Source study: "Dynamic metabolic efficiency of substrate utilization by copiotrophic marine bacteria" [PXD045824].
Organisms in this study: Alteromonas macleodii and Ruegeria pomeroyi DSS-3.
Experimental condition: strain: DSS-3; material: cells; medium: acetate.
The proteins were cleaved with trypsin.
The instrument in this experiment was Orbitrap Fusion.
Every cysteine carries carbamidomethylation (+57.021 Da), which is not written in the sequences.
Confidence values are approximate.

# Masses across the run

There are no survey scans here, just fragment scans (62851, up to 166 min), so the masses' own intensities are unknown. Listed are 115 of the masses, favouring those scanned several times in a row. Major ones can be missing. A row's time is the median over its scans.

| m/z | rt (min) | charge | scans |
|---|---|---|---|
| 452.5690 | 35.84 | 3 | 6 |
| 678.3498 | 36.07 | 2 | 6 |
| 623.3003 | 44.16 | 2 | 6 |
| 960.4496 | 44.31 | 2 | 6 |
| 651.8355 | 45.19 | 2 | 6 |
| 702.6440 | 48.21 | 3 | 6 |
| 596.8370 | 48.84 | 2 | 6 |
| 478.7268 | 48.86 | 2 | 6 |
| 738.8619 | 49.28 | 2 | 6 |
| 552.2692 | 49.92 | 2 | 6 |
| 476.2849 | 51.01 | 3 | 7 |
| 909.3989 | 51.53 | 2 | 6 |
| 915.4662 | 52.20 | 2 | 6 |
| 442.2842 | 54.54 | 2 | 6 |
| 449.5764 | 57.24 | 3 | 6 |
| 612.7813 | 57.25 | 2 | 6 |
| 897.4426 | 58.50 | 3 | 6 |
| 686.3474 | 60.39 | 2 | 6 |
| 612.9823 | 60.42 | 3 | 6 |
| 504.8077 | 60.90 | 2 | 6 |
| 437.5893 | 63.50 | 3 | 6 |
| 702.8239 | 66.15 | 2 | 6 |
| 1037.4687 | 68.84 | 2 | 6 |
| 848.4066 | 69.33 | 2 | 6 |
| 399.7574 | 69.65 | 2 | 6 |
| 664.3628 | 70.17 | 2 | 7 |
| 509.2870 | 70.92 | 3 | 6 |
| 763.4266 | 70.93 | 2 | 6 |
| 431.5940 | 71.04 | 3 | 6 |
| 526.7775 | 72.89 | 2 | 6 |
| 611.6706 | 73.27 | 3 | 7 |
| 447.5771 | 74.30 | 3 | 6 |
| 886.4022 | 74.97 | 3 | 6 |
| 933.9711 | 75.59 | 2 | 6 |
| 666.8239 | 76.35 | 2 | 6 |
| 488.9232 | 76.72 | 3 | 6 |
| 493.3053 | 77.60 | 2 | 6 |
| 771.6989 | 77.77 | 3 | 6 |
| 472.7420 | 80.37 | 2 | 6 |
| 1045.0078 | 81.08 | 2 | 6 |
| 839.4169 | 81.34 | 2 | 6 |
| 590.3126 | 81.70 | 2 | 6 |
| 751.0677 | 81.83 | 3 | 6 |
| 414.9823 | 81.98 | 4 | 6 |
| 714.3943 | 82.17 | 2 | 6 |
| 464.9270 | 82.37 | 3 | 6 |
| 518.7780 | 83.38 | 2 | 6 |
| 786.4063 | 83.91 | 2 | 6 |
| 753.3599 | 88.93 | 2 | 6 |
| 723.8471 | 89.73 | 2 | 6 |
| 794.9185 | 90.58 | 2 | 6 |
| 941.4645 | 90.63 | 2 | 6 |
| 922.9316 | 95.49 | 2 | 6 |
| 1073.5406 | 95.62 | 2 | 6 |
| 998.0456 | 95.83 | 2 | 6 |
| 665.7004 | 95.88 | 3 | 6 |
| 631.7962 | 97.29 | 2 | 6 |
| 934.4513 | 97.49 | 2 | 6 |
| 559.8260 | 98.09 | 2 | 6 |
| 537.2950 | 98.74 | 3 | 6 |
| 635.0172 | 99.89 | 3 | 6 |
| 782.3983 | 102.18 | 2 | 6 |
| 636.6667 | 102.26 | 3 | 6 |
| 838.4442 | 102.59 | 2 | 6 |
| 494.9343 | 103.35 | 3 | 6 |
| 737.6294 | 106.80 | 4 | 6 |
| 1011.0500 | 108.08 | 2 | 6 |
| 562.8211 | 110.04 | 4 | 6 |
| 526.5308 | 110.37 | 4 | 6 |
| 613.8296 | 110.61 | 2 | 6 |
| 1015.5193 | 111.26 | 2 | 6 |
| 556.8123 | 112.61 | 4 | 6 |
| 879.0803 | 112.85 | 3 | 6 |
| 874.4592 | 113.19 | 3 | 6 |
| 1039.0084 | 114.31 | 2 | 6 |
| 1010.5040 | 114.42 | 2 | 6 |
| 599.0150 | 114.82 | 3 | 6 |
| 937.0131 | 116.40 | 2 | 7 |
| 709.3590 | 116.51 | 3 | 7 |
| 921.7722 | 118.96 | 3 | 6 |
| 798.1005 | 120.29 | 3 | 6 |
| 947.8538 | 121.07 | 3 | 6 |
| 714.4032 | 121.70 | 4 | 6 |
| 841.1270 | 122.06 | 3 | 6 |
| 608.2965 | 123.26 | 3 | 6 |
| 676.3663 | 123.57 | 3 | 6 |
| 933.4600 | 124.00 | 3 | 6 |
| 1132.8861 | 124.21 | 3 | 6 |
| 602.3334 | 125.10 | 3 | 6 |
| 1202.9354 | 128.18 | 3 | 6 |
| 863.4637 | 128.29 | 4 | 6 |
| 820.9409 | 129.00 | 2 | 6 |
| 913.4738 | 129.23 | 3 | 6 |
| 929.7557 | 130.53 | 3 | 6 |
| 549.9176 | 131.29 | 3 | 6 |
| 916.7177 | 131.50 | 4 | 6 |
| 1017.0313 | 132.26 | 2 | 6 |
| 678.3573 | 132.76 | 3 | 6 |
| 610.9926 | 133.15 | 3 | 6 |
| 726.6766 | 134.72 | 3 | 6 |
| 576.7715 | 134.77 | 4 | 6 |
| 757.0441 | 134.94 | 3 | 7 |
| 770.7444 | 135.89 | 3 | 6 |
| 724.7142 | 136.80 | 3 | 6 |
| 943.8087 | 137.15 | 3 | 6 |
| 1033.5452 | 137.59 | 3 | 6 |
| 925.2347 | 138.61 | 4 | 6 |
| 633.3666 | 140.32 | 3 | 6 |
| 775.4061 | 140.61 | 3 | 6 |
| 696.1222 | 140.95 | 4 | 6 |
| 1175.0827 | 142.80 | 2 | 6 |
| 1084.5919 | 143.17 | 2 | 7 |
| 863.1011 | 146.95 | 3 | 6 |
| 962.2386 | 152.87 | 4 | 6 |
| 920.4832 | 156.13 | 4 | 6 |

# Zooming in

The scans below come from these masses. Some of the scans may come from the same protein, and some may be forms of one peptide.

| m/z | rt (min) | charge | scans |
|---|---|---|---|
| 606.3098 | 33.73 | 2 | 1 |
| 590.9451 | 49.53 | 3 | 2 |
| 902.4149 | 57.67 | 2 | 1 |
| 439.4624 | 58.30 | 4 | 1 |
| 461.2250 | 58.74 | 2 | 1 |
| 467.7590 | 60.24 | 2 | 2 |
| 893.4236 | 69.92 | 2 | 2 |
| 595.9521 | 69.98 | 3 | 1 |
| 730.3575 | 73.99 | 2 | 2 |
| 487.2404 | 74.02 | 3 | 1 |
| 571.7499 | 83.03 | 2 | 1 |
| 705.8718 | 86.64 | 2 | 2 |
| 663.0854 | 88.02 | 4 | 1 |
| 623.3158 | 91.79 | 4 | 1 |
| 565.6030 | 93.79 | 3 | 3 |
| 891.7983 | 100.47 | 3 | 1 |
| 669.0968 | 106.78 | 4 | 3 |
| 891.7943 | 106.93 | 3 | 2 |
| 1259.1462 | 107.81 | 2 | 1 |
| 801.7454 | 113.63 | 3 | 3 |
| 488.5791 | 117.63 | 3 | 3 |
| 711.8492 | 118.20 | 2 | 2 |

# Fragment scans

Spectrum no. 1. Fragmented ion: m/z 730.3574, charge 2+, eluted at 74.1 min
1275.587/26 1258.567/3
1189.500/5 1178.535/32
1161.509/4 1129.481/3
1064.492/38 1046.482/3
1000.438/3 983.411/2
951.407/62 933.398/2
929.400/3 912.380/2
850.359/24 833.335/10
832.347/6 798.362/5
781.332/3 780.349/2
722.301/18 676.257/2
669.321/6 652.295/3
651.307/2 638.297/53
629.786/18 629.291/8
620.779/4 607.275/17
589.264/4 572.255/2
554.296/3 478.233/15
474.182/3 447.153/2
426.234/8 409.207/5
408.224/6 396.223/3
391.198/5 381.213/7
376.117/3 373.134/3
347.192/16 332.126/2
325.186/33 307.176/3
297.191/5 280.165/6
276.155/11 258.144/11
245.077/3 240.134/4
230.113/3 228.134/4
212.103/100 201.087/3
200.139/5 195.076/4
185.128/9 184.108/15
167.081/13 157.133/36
Proposed peptides:
- AIPNLTQDEMAEK	99%
Source protein: 2-isopropylmalate synthase (leuA, Q5LWC0)
Peak labels: y2 (276.155); y3 (347.192); y4 (478.233); y5 (607.275); y6 (722.301); y7 (850.359); y8 (951.407); y9 (1064.492); y10 (1178.535); y11 (1275.587); y11++ (638.297); b2 (185.128); b4 (396.223); y2-H2O (258.144); y5-H2O (589.264); y7-H2O (832.347); y7-NH3 (833.335); y8-H2O (933.398); y9-H2O (1046.482); y10-NH3 (1161.509); y11-NH3 (1258.567); y11-H2O++ (629.291); y11-NH3++ (629.786); a2 (157.133); PN-CO internal (184.108); NL-CO internal (200.139); AE internal (201.087); PN internal (212.103); NL internal (228.134); TQ internal (230.113); DE internal (245.077); IPN internal (325.186); EMA internal (332.126); QDE internal (373.134); DEM internal (376.117); PNLT internal (426.234); DEMA internal (447.153); TQDE internal (474.182); PNLTQ internal (554.296); PNLTQD internal (669.321)

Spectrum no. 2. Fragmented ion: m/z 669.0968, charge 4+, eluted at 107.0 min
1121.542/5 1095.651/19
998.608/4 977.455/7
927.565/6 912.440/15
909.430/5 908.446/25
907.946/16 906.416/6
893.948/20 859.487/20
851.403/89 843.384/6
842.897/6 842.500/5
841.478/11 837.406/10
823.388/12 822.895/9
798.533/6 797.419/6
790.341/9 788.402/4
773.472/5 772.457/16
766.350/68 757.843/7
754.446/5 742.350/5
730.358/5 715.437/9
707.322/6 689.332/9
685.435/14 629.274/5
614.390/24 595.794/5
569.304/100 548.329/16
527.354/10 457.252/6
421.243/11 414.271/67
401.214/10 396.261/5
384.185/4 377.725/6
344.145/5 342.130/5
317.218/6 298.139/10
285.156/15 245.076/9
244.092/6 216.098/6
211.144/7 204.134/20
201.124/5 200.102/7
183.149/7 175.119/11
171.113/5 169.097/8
Proposed peptides:
- NRENFEIMRPEDIGLSGTSLPLGK	99%
Source protein: 2-isopropylmalate synthase (leuA, Q5LWC0)
Peak labels: y2 (204.134); y3 (317.218); y4 (414.271); y5 (527.354); y6 (614.390); y7 (715.437); y8 (772.457); y9 (859.487); y21++++ (569.304); b6 (790.341); b9++ (595.794); b12++ (766.350); b13++ (822.895); b14++ (851.403); b15++ (907.946); y4-H2O (396.261); y8-H2O (754.446); y8-H2O++ (377.725); y9-H2O (841.478); y9-H2O++ (421.243); b12-NH3++ (757.843); b14-NH3++ (842.897); b20-H2O++ (1121.542); IG internal (171.113); LP-CO internal (183.149); LS internal (201.124); LP internal (211.144); EN-CO internal (216.098); EN internal (244.092); ED internal (245.076); PED internal (342.130); b15++ isotope (908.446)

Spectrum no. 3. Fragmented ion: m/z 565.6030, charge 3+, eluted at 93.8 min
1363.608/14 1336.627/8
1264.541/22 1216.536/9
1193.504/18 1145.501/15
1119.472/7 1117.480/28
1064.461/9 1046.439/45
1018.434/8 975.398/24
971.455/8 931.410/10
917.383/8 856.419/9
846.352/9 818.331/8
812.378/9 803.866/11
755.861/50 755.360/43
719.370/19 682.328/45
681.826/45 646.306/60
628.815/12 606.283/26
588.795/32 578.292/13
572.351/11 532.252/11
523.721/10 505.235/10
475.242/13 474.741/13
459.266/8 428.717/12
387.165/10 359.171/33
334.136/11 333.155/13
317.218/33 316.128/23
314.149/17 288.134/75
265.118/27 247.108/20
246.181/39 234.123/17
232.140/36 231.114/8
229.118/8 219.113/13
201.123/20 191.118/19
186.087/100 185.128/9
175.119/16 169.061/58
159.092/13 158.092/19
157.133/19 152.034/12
Proposed peptides:
- ANFADIDRCWEAVK	99%
Source protein: 2-isopropylmalate synthase (leuA, Q5LWC0)
Peak labels: y2 (246.181); y3 (317.218); y7++ (474.741); y8++ (532.252); y9++ (588.795); y10++ (646.306); y11++ (681.826); y12++ (755.360); y13++ (812.378); b2 (186.087); b3 (333.155); y13-NH3++ (803.866); b2-NH3 (169.061); b3-NH3 (316.128); b4-NH3 (387.165); b9-NH3 (1046.439); b9-NH3++ (523.721); a2 (158.092); FA-CO internal (191.118); DI-CO internal (201.123); FA internal (219.113); DI internal (229.118); FAD internal (334.136); Imm-W (159.092); y7++ isotope (475.242); y11++ isotope (682.328); y12++ isotope (755.861)

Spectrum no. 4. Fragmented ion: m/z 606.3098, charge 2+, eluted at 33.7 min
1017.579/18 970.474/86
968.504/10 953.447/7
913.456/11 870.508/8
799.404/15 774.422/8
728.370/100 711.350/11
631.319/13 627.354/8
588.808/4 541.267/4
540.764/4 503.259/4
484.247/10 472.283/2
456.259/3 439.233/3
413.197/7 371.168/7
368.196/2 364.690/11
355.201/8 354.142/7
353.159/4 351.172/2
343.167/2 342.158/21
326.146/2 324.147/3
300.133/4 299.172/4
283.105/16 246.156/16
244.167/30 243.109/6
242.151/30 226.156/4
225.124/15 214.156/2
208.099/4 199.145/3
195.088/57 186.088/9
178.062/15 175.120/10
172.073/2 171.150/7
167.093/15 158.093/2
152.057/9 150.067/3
Proposed peptides:
- IQGNAPGAQEAR	99%
Source protein: Lipoprotein, putative (SPO2137, Q5LRJ0)
Peak labels: y1 (175.120); y2 (246.156); y4 (503.259); y6 (631.319); y7 (728.370); y7++ (364.690); y8 (799.404); y9 (913.456); y10 (970.474); b2 (242.151); b3 (299.172); b5 (484.247); y1-NH3 (158.093); y7-NH3 (711.350); y10-NH3 (953.447); y11-H2O++ (540.764); b2-NH3 (225.124); a2 (214.156); a5 (456.259); GN internal (172.073); QG internal (186.088); GNA internal (243.109); QGN internal (300.133); QGNA internal (371.168); y11-H2O++ isotope (541.267)
Likely interfering peptide: GHFAAQKVEPK [z=2] - b2 (195.088); y2 (244.167); b3 (342.158); b4 (413.197); y8 (870.508); b9 (968.504); y9 (1017.579)

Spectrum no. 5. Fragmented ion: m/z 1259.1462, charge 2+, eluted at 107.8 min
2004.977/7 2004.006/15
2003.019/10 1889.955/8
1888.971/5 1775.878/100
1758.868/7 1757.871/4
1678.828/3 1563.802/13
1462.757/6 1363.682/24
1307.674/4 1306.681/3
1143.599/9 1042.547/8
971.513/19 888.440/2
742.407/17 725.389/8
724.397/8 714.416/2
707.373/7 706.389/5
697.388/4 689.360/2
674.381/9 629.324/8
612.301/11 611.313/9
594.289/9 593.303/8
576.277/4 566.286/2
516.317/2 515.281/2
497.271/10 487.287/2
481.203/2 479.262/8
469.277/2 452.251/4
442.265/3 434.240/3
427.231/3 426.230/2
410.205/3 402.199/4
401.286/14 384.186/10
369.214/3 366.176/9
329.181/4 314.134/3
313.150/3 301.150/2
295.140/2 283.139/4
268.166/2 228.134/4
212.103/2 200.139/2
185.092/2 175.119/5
Proposed peptides:
- AGATTINIPDTVGYTAPAESADLIR	99%
Source protein: 2-isopropylmalate synthase (leuA, Q5LWC0)
Peak labels: y1 (175.119); y3 (401.286); y4 (516.317); y6 (674.381); y9 (971.513); y10 (1042.547); y11 (1143.599); y13 (1363.682); y14 (1462.757); y15 (1563.802); y16 (1678.828); y17 (1775.878); y17++ (888.440); y18 (1888.971); y19 (2003.019); b4 (301.150); b5 (402.199); b6 (515.281); b7 (629.324); b8 (742.407); y17-H2O (1757.871); y17-NH3 (1758.868); b4-H2O (283.139); b5-H2O (384.186); b6-H2O (497.271); b7-H2O (611.313); b7-NH3 (612.301); b8-H2O (724.397); b8-NH3 (725.389); a6 (487.287); a8 (714.416); IN-CO internal (200.139); IN internal (228.134); PDT internal (314.134); TIN internal (329.181); TINI internal (442.265); y19 isotope (2004.006)

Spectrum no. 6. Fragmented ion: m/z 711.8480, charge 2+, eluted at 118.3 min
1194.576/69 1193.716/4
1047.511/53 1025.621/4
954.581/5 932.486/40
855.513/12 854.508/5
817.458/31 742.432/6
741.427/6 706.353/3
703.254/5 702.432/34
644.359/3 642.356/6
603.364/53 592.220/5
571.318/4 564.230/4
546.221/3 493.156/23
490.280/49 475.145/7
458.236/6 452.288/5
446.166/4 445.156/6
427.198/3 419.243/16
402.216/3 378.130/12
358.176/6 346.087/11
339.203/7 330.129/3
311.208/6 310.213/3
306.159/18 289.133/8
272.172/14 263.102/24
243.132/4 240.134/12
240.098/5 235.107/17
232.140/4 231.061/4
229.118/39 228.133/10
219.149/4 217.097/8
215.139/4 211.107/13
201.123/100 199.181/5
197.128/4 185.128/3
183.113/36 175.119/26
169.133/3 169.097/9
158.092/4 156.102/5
Proposed peptides:
- EVFDDDVIALMR	99%
Source protein: 2-isopropylmalate synthase (leuA, Q5LWC0)
Peak labels: y1 (175.119); y2 (306.159); y3 (419.243); y4 (490.280); y5 (603.364); y6 (702.432); y7 (817.458); y8 (932.486); y9 (1047.511); y10 (1194.576); b2 (229.118); y1-NH3 (158.092); y2-NH3 (289.133); y3-NH3 (402.216); y8-NH3++ (458.236); b2-H2O (211.107); b3-H2O (358.176); b6-H2O (703.254); a2 (201.123); IA internal (185.128); DD internal (231.061); FD-CO internal (235.107); FD internal (263.102); DDV internal (330.129); DDD internal (346.087); FDD internal (378.130); DDDV internal (445.156); FDDD internal (493.156)

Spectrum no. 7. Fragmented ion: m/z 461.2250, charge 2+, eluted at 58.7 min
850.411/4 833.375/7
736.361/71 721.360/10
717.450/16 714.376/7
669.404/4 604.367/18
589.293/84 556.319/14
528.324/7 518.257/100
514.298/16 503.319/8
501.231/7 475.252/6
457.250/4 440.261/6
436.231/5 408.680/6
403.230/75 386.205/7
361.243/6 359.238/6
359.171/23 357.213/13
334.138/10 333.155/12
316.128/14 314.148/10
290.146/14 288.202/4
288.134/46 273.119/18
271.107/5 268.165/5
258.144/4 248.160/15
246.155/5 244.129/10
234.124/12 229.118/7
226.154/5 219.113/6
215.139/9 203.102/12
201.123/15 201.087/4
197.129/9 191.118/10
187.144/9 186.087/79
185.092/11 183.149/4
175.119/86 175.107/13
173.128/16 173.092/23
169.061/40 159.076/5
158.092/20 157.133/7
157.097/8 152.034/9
Proposed peptides:
- ANFADIDR	99%
Source protein: 2-isopropylmalate synthase (leuA, Q5LWC0)
Peak labels: y1 (175.119); y2 (290.146); y3 (403.230); y4 (518.257); y5 (589.293); y6 (736.361); y7 (850.411); b2 (186.087); b3 (333.155); y2-NH3 (273.119); y3-NH3 (386.205); y4-NH3 (501.231); y7-NH3 (833.375); b2-NH3 (169.061); b3-NH3 (316.128); a2 (158.092); FA-CO internal (191.118); DI-CO internal (201.123); FA internal (219.113); DI internal (229.118); FAD internal (334.138)

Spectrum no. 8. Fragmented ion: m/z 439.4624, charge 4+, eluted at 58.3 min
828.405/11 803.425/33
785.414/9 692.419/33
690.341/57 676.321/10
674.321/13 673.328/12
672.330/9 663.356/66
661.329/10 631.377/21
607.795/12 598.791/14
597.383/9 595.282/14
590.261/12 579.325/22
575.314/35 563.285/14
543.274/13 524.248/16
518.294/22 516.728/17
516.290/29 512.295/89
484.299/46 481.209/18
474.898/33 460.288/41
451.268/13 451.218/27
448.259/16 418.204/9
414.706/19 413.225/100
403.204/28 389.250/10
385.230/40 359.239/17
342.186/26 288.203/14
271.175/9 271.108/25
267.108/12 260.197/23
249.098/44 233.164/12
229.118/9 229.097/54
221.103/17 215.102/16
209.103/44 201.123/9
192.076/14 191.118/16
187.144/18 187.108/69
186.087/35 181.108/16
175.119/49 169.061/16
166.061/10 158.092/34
Proposed peptides:
- NAFAHESGIHQDGMLK	99%
Source protein: 2-isopropylmalate synthase (leuA, Q5LWC0)
Peak labels: y2 (260.197); y4 (448.259); y5 (563.285); y7 (828.405); y7++ (414.706); y10++ (543.274); y11++ (607.795); y12++ (676.321); y12+++ (451.218); y13+++ (474.898); b2 (186.087); y6-H2O (673.328); y6-NH3 (674.321); y11-H2O++ (598.791); b2-NH3 (169.061); a2 (158.092)
Likely interfering peptide: RGQAVLDDTALR [z=3] - y1 (175.119); y2 (288.203); b3 (342.186); y3 (359.239); b4 (413.225); y4 (460.288); b5 (512.295); y5 (575.314); y6 (690.341); y7 (803.425)

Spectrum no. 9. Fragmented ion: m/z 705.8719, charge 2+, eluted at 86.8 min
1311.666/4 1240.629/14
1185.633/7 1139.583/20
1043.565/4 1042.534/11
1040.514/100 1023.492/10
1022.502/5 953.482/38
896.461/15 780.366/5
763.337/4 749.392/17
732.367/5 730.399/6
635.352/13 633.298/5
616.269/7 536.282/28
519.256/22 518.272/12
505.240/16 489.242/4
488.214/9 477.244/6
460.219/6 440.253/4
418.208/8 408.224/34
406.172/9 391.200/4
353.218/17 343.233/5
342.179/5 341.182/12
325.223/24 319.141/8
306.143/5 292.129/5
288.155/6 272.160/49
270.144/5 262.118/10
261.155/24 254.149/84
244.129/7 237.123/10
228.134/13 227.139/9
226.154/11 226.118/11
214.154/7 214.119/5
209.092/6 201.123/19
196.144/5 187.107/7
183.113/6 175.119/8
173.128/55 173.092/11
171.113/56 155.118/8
Proposed peptides:
- VATVSGFNVQFNK	99%
Source protein: 2-isopropylmalate synthase (leuA, Q5LWC0)
Peak labels: y2 (261.155); y3 (408.224); y4 (536.282); y5 (635.352); y6 (749.392); y7 (896.461); y8 (953.482); y8++ (477.244); y9 (1040.514); y10 (1139.583); y11 (1240.629); y12 (1311.666); b2 (171.113); b3 (272.160); y2-NH3 (244.129); y3-NH3 (391.200); y4-H2O (518.272); y4-NH3 (519.256); y6-NH3 (732.367); y9-H2O (1022.502); y9-NH3 (1023.492); b3-H2O (254.149); b4-H2O (353.218); b5-H2O (440.253); AT internal (173.092); TV-CO internal (173.128); TV-H2O internal (183.113); VS internal (187.107); TV internal (201.123); NV internal (214.119); VQ internal (228.134); FN internal (262.118); TVS-H2O internal (270.144); TVS internal (288.155); SGF internal (292.129); GFN internal (319.141); NVQ internal (342.179); SGFN internal (406.172); GFNV internal (418.208); FNVQ internal (489.242)

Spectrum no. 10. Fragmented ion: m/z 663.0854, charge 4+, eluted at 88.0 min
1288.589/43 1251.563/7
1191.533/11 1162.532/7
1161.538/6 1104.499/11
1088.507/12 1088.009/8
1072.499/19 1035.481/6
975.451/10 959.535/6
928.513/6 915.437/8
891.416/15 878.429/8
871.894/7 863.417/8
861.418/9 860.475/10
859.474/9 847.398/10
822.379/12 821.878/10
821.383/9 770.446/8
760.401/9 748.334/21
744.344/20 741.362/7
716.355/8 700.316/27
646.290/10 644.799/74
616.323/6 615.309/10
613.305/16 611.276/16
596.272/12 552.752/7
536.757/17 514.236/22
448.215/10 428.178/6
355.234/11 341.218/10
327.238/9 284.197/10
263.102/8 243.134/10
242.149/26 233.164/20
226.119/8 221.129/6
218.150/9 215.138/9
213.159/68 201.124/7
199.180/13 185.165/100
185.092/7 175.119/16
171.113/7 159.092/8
Proposed peptides:
- VLIFDTTLRDGEQSPGATMTHTEK with an M+2 precursor	90%
Source protein: 2-isopropylmalate synthase (leuA, Q5LWC0)
Peak labels: y5 (615.309); y7 (847.398); y9 (975.451); y10 (1072.499); y10++ (536.757); y20++ (1088.009); y21++ (1161.538); b2 (213.159); y13-NH3++ (700.316); a2 (185.165); PGA internal (226.119); y20++ isotope (1088.507)

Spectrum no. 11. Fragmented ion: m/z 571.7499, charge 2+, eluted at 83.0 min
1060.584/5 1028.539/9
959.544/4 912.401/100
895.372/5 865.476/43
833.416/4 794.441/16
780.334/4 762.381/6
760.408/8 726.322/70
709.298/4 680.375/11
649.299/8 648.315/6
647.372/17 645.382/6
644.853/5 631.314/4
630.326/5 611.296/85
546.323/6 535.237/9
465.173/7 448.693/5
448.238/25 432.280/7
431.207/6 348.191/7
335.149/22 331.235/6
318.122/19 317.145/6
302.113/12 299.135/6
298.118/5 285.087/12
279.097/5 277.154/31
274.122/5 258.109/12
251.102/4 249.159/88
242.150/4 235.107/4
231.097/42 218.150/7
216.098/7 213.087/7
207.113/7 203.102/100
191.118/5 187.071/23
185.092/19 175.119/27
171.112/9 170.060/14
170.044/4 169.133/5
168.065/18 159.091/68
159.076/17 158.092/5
Proposed peptides:
- TEWDYLCR	99%
Source protein: 2-isopropylmalate synthase (leuA, Q5LWC0)
Peak labels: y1 (175.119); y2 (335.149); y4 (611.296); y5 (726.322); y6 (912.401); b2 (231.097); y1-NH3 (158.092); y2-NH3 (318.122); y3-NH3 (431.207); y5-NH3 (709.298); y6-NH3 (895.372); b2-H2O (213.087); a2 (203.102); DY-CO internal (251.102); LC internal (274.122); DY internal (279.097); WD internal (302.113); WDY internal (465.173); Imm-W (159.091)
Likely interfering peptide: LYAFTNTLAK [z=2] - y2 (218.150); b2 (277.154); y3 (331.235); b3 (348.191); y4 (432.280); y5 (546.323); y6 (647.372); y7 (794.441); y8 (865.476); y9 (1028.539)

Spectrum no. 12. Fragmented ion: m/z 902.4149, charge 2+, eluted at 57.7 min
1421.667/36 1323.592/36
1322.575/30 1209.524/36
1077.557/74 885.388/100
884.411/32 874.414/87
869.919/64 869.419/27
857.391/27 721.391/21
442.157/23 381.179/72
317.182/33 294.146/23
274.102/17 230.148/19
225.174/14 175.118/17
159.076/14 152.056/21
Proposed peptides:
- SGEN(+0.98)AEQDHLQLVSM(+15.99)K with an M+1 precursor	35%
- SGENAEQ(+0.98)DHLQLVSM(+15.99)K with an M+1 precursor	15%
- SGENAEQDHLQLVSM(+15.99)K with an M+2 precursor	15%
Source protein: 2-isopropylmalate synthase (leuA, Q5LWC0), if the peptide is right
Peak labels (best match): y2 (294.146); y3 (381.179); y6 (721.391); b3 (274.102); b12 (1323.592); y2-CH4SO (230.148); y3-CH4SO (317.182); b5-H2O (442.157)

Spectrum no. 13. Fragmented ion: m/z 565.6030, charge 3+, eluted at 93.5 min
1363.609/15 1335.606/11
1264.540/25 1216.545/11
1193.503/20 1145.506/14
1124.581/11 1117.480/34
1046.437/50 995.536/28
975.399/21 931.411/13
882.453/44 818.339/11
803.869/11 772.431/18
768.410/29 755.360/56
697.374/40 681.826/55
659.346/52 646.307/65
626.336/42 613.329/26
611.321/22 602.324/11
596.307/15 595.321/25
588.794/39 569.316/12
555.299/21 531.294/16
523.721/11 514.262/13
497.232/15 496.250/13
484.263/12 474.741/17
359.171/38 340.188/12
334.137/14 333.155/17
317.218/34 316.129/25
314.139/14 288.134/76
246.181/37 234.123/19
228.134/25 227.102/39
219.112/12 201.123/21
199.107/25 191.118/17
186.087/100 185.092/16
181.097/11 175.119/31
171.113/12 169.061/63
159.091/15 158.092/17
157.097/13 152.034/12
The same precursor as scan 3 and at about the same time. Recurring here: that scan's b3, y2, y3, y7++, y9++, y10++, y11++ and y12++.
Proposed peptides:
- ANFADIDRCWEAVK	99%
Source protein: 2-isopropylmalate synthase (leuA, Q5LWC0)
Peak labels: y2 (246.181); y3 (317.218); y7++ (474.741); y9++ (588.794); y10++ (646.307); y11++ (681.826); y12++ (755.360); b2 (186.087); b3 (333.155); y13-NH3++ (803.869); b2-NH3 (169.061); b3-NH3 (316.129); b9-NH3 (1046.437); b9-NH3++ (523.721); a2 (158.092); FAD internal (334.137); Imm-W (159.091)

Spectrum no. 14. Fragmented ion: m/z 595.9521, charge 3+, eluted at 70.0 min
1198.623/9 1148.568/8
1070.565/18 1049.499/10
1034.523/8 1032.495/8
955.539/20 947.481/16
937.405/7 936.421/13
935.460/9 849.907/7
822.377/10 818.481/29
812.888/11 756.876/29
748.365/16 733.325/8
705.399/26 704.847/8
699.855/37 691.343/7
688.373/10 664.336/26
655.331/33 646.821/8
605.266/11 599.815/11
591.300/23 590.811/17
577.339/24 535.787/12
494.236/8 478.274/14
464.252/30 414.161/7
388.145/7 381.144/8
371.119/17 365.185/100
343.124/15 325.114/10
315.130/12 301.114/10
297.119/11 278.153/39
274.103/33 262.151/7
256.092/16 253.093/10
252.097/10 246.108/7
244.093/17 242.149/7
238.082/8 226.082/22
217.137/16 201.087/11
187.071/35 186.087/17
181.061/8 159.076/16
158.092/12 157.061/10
Proposed peptides:
- SGENAEQDHLQLVSMK	99%
Source protein: 2-isopropylmalate synthase (leuA, Q5LWC0)
Peak labels: y2 (278.153); y3 (365.185); y4 (464.252); y5 (577.339); y6 (705.399); y7 (818.481); y8 (955.539); y8++ (478.274); y9 (1070.565); y9++ (535.787); y10 (1198.623); y10++ (599.815); y11++ (664.336); y12++ (699.855); y13++ (756.876); y15++ (849.907); b3 (274.103); b4 (388.145); b11++ (605.266); y6-NH3 (688.373); y10-H2O++ (590.811); y10-NH3++ (591.300); y11-H2O++ (655.331); y12-NH3++ (691.343); y13-NH3++ (748.365); y14-NH3++ (812.888); b3-H2O (256.092); b4-NH3 (371.119); a3 (246.108); NA-CO internal (158.092); GE-CO internal (159.076); NA internal (186.087); GE internal (187.071); AE internal (201.087); EN-H2O internal (226.082); LQ internal (242.149); EN internal (244.093); DH internal (253.093); ENA-H2O internal (297.119); GEN internal (301.114); ENA internal (315.130); QDHL internal (494.236)

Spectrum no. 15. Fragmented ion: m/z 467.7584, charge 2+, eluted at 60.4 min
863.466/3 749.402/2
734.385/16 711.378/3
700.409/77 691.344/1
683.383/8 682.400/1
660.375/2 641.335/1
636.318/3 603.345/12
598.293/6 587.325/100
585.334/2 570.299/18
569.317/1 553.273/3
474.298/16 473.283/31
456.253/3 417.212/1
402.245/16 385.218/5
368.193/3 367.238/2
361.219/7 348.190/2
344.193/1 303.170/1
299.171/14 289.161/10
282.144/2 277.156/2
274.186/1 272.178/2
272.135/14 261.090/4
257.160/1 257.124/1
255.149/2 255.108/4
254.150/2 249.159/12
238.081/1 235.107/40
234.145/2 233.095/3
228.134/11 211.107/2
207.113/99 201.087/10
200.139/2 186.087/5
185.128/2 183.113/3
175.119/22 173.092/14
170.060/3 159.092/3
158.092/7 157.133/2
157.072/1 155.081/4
Proposed peptides:
- AYINALNR	99%
Source protein: 2-isopropylmalate synthase (leuA, Q5LWC0)
Peak labels: y1 (175.119); y2 (289.161); y3 (402.245); y4 (473.283); y5 (587.325); y6 (700.409); y7 (863.466); b2 (235.107); b3 (348.190); y1-NH3 (158.092); y2-NH3 (272.135); y3-NH3 (385.218); y4-NH3 (456.253); y5-NH3 (570.299); y6-NH3 (683.383); a2 (207.113); AL-CO internal (157.133); AL internal (185.128); NA internal (186.087); IN-CO internal (200.139); IN internal (228.134); YI-CO internal (249.159); YI internal (277.156); INA internal (299.171)

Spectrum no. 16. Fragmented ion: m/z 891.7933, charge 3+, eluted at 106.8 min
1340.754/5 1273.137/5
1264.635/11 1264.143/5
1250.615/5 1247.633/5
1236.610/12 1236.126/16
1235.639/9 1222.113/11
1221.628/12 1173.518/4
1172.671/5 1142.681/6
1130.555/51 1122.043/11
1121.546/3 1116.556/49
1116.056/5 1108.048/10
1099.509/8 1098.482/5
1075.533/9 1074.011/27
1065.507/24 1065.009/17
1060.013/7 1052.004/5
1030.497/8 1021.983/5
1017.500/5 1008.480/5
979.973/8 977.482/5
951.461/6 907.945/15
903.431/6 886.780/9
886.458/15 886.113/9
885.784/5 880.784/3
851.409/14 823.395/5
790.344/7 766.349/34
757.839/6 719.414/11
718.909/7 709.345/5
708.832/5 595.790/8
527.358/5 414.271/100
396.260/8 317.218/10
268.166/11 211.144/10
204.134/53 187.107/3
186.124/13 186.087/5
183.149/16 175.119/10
The same neutral mass as scan 2, at another charge and at about the same time. Shared peaks include that scan's b9++, b12++, b14++, b15++, y2, y3, y4 and y5.
Proposed peptides:
- NRENFEIMRPEDIGLSGTSLPLGK	99%
Source protein: 2-isopropylmalate synthase (leuA, Q5LWC0)
Peak labels: y2 (204.134); y3 (317.218); y4 (414.271); y5 (527.358); y12 (1142.681); b6 (790.344); b7 (903.431); b9++ (595.790); b11++ (708.832); b12++ (766.349); b14++ (851.409); b15++ (907.945); b16++ (951.461); b17++ (979.973); b18++ (1030.497); b19++ (1074.011); b20++ (1130.555); b23++ (1264.143); y2-H2O (186.124); y2-NH3 (187.107); y4-H2O (396.260); b12-NH3++ (757.839); b18-NH3++ (1021.983); b19-H2O++ (1065.009); b19-NH3++ (1065.507); b20-H2O++ (1121.546); b20-NH3++ (1122.043); parent-H2O+++ (885.784); parent-NH3+++ (886.113); LP-CO internal (183.149); LP internal (211.144); PLG internal (268.166); b23++ isotope (1264.635)

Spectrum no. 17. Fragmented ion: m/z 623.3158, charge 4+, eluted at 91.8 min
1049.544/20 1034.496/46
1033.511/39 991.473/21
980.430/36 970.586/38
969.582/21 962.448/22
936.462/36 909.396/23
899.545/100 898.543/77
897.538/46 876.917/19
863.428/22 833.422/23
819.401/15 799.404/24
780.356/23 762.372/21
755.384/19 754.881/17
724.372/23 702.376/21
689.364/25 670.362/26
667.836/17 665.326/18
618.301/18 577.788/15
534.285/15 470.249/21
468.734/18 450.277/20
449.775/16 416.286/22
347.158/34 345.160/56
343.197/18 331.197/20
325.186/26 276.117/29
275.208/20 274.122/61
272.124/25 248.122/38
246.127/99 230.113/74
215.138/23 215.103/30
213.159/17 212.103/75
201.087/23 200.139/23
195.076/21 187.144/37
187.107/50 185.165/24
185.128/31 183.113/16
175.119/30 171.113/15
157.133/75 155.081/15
Proposed peptides:
- AIPNLTQDEMAEKIHETVSHAR	99%
Source protein: 2-isopropylmalate synthase (leuA, Q5LWC0)
Peak labels: y1 (175.119); y4 (470.249); y6 (670.362); y7 (799.404); y8 (936.462); y8++ (468.734); y9 (1049.544); y12++ (689.364); y13++ (754.881); y14++ (819.401); y15++ (876.917); y17++ (991.473); b2 (185.128); a2 (157.133); y13++ isotope (755.384)

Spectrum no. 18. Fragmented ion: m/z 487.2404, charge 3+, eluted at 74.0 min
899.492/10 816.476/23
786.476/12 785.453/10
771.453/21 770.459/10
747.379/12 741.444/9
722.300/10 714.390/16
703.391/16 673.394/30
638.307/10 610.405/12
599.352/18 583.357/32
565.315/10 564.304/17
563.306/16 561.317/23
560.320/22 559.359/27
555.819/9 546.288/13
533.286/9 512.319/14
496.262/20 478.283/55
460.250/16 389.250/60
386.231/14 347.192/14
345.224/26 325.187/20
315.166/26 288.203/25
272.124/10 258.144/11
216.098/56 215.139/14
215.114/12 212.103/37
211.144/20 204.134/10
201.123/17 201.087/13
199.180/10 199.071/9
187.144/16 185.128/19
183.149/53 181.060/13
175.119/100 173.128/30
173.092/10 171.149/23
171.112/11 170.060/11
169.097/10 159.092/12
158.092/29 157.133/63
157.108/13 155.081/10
Same neutral mass as scan 1, at another charge and at about the same time. The peaks in common include scan 1's b2, y3, y6 and y11++.
Proposed peptides:
- AIPNLTQDEMAEK	90%
Source protein: 2-isopropylmalate synthase (leuA, Q5LWC0)
Peak labels: y3 (347.192); y6 (722.300); y11++ (638.307); b2 (185.128); y2-H2O (258.144); a2 (157.133)

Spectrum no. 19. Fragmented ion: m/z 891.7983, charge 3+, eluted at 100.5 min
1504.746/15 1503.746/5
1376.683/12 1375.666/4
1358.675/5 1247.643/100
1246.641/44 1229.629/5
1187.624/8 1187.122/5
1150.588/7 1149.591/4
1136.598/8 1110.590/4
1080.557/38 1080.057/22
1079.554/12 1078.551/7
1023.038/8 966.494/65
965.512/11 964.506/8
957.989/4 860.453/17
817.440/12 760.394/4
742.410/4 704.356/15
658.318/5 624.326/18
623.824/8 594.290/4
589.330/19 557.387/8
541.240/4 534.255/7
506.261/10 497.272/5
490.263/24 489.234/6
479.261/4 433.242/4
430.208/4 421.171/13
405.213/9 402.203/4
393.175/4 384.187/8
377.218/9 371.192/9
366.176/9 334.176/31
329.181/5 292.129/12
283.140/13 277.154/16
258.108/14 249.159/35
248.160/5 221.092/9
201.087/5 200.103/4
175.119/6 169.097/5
Against scan 5, the neutral mass is about 156.10 Da heavier. The peaks in common include that scan's b8 and y1. Moved by the same mass, divided by the ion's charge: that scan's y3 to 557.387 (y4 here), y17++ to 966.494 (y18++ here).
Proposed peptides:
- AGATTINIPDTVGYTAPAESADLIRR	90%
Source protein: 2-isopropylmalate synthase (leuA, Q5LWC0)
Peak labels: y1 (175.119); y4 (557.387); y14++ (760.394); y16++ (860.453); y18++ (966.494); y19++ (1023.038); y20++ (1080.057); y21++ (1136.598); y22++ (1187.122); b3 (200.103); b8 (742.410); y10-NH3 (1110.590); y18-NH3++ (957.989); b4-H2O (283.140); b5-H2O (384.187); b6-H2O (497.272); TIN internal (329.181); GYTA internal (393.175); y20++ isotope (1080.557); y22++ isotope (1187.624)
Likely interfering peptide: LYGAEPANFLDVGGGATK [z=2] - y2 (248.160); b2 (277.154); b3 (334.176); b4 (405.213); y5 (433.242); y6 (490.263); b5 (534.255); y7 (589.330); y8 (704.356); y9 (817.440); y10 (964.506); y11 (1078.551); y12 (1149.591); y13 (1246.641); y16 (1503.746)

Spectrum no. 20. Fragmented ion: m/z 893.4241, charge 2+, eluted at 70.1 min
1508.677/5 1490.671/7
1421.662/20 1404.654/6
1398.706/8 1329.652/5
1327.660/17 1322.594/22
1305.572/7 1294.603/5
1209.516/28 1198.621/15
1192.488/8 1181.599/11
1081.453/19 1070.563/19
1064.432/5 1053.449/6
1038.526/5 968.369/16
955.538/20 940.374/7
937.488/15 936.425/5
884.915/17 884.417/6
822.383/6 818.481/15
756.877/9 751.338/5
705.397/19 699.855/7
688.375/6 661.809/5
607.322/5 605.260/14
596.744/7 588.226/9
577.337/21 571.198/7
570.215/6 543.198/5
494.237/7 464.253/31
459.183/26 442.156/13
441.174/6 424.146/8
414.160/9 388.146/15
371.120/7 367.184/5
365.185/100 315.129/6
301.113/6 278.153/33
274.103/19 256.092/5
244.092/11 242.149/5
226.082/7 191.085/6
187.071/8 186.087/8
Same neutral mass as scan 14, in a different charge state and at about the same time. Recurring here: that scan's y5, y6, y7, y8, y9, y10, y12++ and y13++.
Proposed peptides:
- SGENAEQDHLQLVSMK	99%
Source protein: 2-isopropylmalate synthase (leuA, Q5LWC0)
Peak labels: y2 (278.153); y3 (365.185); y4 (464.253); y5 (577.337); y6 (705.397); y7 (818.481); y8 (955.538); y9 (1070.563); y10 (1198.621); y11 (1327.660); y12 (1398.706); y12++ (699.855); y13++ (756.877); b3 (274.103); b4 (388.146); b5 (459.183); b6 (588.226); b9 (968.369); b10 (1081.453); b11 (1209.516); b11++ (605.260); b12 (1322.594); b13 (1421.662); y6-NH3 (688.375); y10-NH3 (1181.599); b3-H2O (256.092); b4-NH3 (371.120); b5-H2O (441.174); b5-NH3 (442.156); b6-H2O (570.215); b6-NH3 (571.198); b10-NH3 (1064.432); b11-NH3 (1192.488); b11-NH3++ (596.744); b12-NH3 (1305.572); a9 (940.374); a12 (1294.603); parent-H2O++ (884.417); parent-NH3++ (884.915); NA internal (186.087); GE internal (187.071); EN-H2O internal (226.082); LQ internal (242.149); EN internal (244.092); GEN internal (301.113); ENA internal (315.129); QDHL internal (494.237)

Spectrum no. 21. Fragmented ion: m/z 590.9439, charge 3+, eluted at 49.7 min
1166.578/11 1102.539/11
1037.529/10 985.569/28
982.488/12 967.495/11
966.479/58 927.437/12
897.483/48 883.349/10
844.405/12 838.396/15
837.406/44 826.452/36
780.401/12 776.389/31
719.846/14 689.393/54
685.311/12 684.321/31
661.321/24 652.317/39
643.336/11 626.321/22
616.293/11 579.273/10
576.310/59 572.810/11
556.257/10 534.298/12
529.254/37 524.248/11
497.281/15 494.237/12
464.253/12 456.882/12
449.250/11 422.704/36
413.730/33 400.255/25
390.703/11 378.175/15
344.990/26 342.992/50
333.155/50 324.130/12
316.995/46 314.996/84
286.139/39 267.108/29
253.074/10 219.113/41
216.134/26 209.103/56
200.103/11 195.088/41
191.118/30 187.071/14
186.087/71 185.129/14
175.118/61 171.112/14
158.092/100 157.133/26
Compared with scan 8, this peptide measures about 15.99 Da heavier. Recurring here: that scan's b2. Shifted by that mass, divided by the ion's charge: scan 8's y4 to 464.253, y5 to 579.273, y7 to 844.405, y7++ to 422.704, y12++ to 684.321.
Proposed peptides:
- NAFAHESGIHQDGM(+15.99)LK	90%
Source protein: 2-isopropylmalate synthase (leuA, Q5LWC0)
Peak labels: y4 (464.253); y5 (579.273); y7 (844.405); y7++ (422.704); y12++ (684.321); y13++ (719.846); y14+++ (529.254); b2 (186.087); b3 (333.155); b9 (927.437); y4-CH4SO (400.255); y6-CH4SO (643.336); y7-CH4SO (780.401); y7-CH4SO++ (390.703); y11-CH4SO (1166.578); a2 (158.092)

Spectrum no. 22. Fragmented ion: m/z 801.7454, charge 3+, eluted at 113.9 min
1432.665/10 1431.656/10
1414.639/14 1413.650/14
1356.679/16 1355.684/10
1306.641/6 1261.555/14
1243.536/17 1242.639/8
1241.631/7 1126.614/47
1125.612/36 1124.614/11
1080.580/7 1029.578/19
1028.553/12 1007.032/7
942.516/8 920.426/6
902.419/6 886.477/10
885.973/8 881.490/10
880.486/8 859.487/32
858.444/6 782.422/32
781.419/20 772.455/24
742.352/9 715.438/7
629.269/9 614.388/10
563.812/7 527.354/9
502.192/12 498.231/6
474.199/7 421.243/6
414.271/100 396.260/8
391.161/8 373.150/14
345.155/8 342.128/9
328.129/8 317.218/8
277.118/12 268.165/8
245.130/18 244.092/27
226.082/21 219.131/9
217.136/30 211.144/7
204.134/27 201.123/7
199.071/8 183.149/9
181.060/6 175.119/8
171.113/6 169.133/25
Against scan 16, the neutral mass is about 270.14 Da lighter. Shared peaks include that scan's y2, y3, y4 and y5.
Proposed peptides:
- ENFEIMRPEDIGLSGTSLPLGK	99%
Source protein: 2-isopropylmalate synthase (leuA, Q5LWC0)
Peak labels: y2 (204.134); y3 (317.218); y4 (414.271); y5 (527.354); y6 (614.388); y7 (715.438); y8 (772.455); y9 (859.487); y17++ (885.973); y18++ (942.516); y19++ (1007.032); y20++ (1080.580); b2 (244.092); b3 (391.161); b7 (920.426); b10 (1261.555); b12 (1431.656); y4-H2O (396.260); y9-H2O++ (421.243); b2-H2O (226.082); b3-H2O (373.150); b4-H2O (502.192); b7-H2O (902.419); b10-H2O (1243.536); b12-H2O (1413.650); b12-NH3 (1414.639); IG internal (171.113); LP-CO internal (183.149); LS internal (201.123); LP internal (211.144); IM-CO internal (217.136); IM internal (245.130); PLG internal (268.165); FE internal (277.118); PED internal (342.128); RPED internal (498.231); y17++ isotope (886.477); b12 isotope (1432.665)

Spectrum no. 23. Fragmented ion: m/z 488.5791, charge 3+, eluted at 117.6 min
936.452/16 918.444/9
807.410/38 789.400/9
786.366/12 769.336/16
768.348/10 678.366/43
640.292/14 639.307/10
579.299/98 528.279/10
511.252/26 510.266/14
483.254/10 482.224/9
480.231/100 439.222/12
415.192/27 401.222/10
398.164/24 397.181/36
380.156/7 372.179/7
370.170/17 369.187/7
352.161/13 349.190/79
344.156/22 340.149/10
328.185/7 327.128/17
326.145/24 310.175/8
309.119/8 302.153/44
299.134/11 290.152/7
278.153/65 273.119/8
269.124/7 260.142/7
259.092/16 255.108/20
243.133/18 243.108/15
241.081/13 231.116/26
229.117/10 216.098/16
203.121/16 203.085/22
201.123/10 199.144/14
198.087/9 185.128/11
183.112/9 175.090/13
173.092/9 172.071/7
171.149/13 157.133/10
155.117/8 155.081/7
Proposed peptides:
- AGNTALEEVVMAMK	99%
Source protein: 2-isopropylmalate synthase (leuA, Q5LWC0)
Peak labels: y2 (278.153); y3 (349.190); y4 (480.231); y5 (579.299); y5++ (290.152); y6 (678.366); y7 (807.410); y8 (936.452); b3 (243.108); b4 (344.156); b5 (415.192); b6 (528.279); b8 (786.366); y2-H2O (260.142); y7-H2O (789.400); y8-H2O (918.444); b4-H2O (326.145); b4-NH3 (327.128); b5-H2O (397.181); b5-NH3 (398.164); b6-H2O (510.266); b6-NH3 (511.252); b7-H2O (639.307); b7-NH3 (640.292); b8-H2O (768.348); b8-NH3 (769.336); TA-H2O internal (155.081); AL-CO internal (157.133); VV-CO internal (171.149); GN internal (172.071); TA internal (173.092); MA-CO internal (175.090); AL internal (185.128); NT-H2O internal (198.087); VV internal (199.144); EV-CO internal (201.123); MA internal (203.085); VM-CO internal (203.121); NT internal (216.098); EV internal (229.117); VM internal (231.116); EE-H2O internal (241.081); LE internal (243.133); GNT-H2O internal (255.108); EE internal (259.092); GNT internal (273.119); VMA internal (302.153); EVV-H2O internal (310.175); EVV internal (328.185); VVMA internal (401.222)

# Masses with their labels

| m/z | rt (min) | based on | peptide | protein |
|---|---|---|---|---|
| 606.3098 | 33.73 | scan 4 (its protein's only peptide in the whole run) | IQGNAPGAQEAR | Lipoprotein, putative (Q5LRJ0) (rests on one peptide) |
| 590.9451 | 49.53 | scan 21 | NAFAHESGIHQDGM(+15.99)LK | leuA |
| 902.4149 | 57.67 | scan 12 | SGEN(+0.98)AEQDHLQLVSM(+15.99)K with an M+1 precursor (only a guess) | leuA, if the peptide is right |
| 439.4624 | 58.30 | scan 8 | NAFAHESGIHQDGMLK | leuA |
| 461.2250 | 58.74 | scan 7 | ANFADIDR | leuA |
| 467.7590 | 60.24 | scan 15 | AYINALNR | leuA |
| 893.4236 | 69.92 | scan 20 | SGENAEQDHLQLVSMK | leuA |
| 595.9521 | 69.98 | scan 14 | SGENAEQDHLQLVSMK | leuA |
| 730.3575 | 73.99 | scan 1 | AIPNLTQDEMAEK | leuA |
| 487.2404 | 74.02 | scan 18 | AIPNLTQDEMAEK | leuA |
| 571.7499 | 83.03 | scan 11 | TEWDYLCR | leuA |
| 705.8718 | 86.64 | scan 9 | VATVSGFNVQFNK | leuA |
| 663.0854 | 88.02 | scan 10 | VLIFDTTLRDGEQSPGATMTHTEK with an M+2 precursor | leuA |
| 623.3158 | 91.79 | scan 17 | AIPNLTQDEMAEKIHETVSHAR | leuA |
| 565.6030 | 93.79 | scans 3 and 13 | ANFADIDRCWEAVK | leuA |
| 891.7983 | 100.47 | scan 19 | AGATTINIPDTVGYTAPAESADLIRR | leuA |
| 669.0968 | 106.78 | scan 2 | NRENFEIMRPEDIGLSGTSLPLGK | leuA |
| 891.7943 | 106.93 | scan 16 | NRENFEIMRPEDIGLSGTSLPLGK | leuA |
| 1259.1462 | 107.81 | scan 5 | AGATTINIPDTVGYTAPAESADLIR | leuA |
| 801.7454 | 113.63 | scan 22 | ENFEIMRPEDIGLSGTSLPLGK | leuA |
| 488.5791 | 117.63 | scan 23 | AGNTALEEVVMAMK | leuA |
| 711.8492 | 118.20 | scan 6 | EVFDDDVIALMR | leuA |

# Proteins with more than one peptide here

- Scans 1, 2, 3, 5, 6, 7, 8, 9, 10, 11, 13, 14, 15, 16, 17, 18, 19, 20, 21, 22 and 23: 16 peptides of 2-isopropylmalate synthase (leuA, Q5LWC0). These scans cover residues 10-33, 81-94, 113-134, 150-157, 165-190, 240-253, 277-289, 295-334, 373-400 and 494-501 of its 524 residues. Scan 12 may belong here too.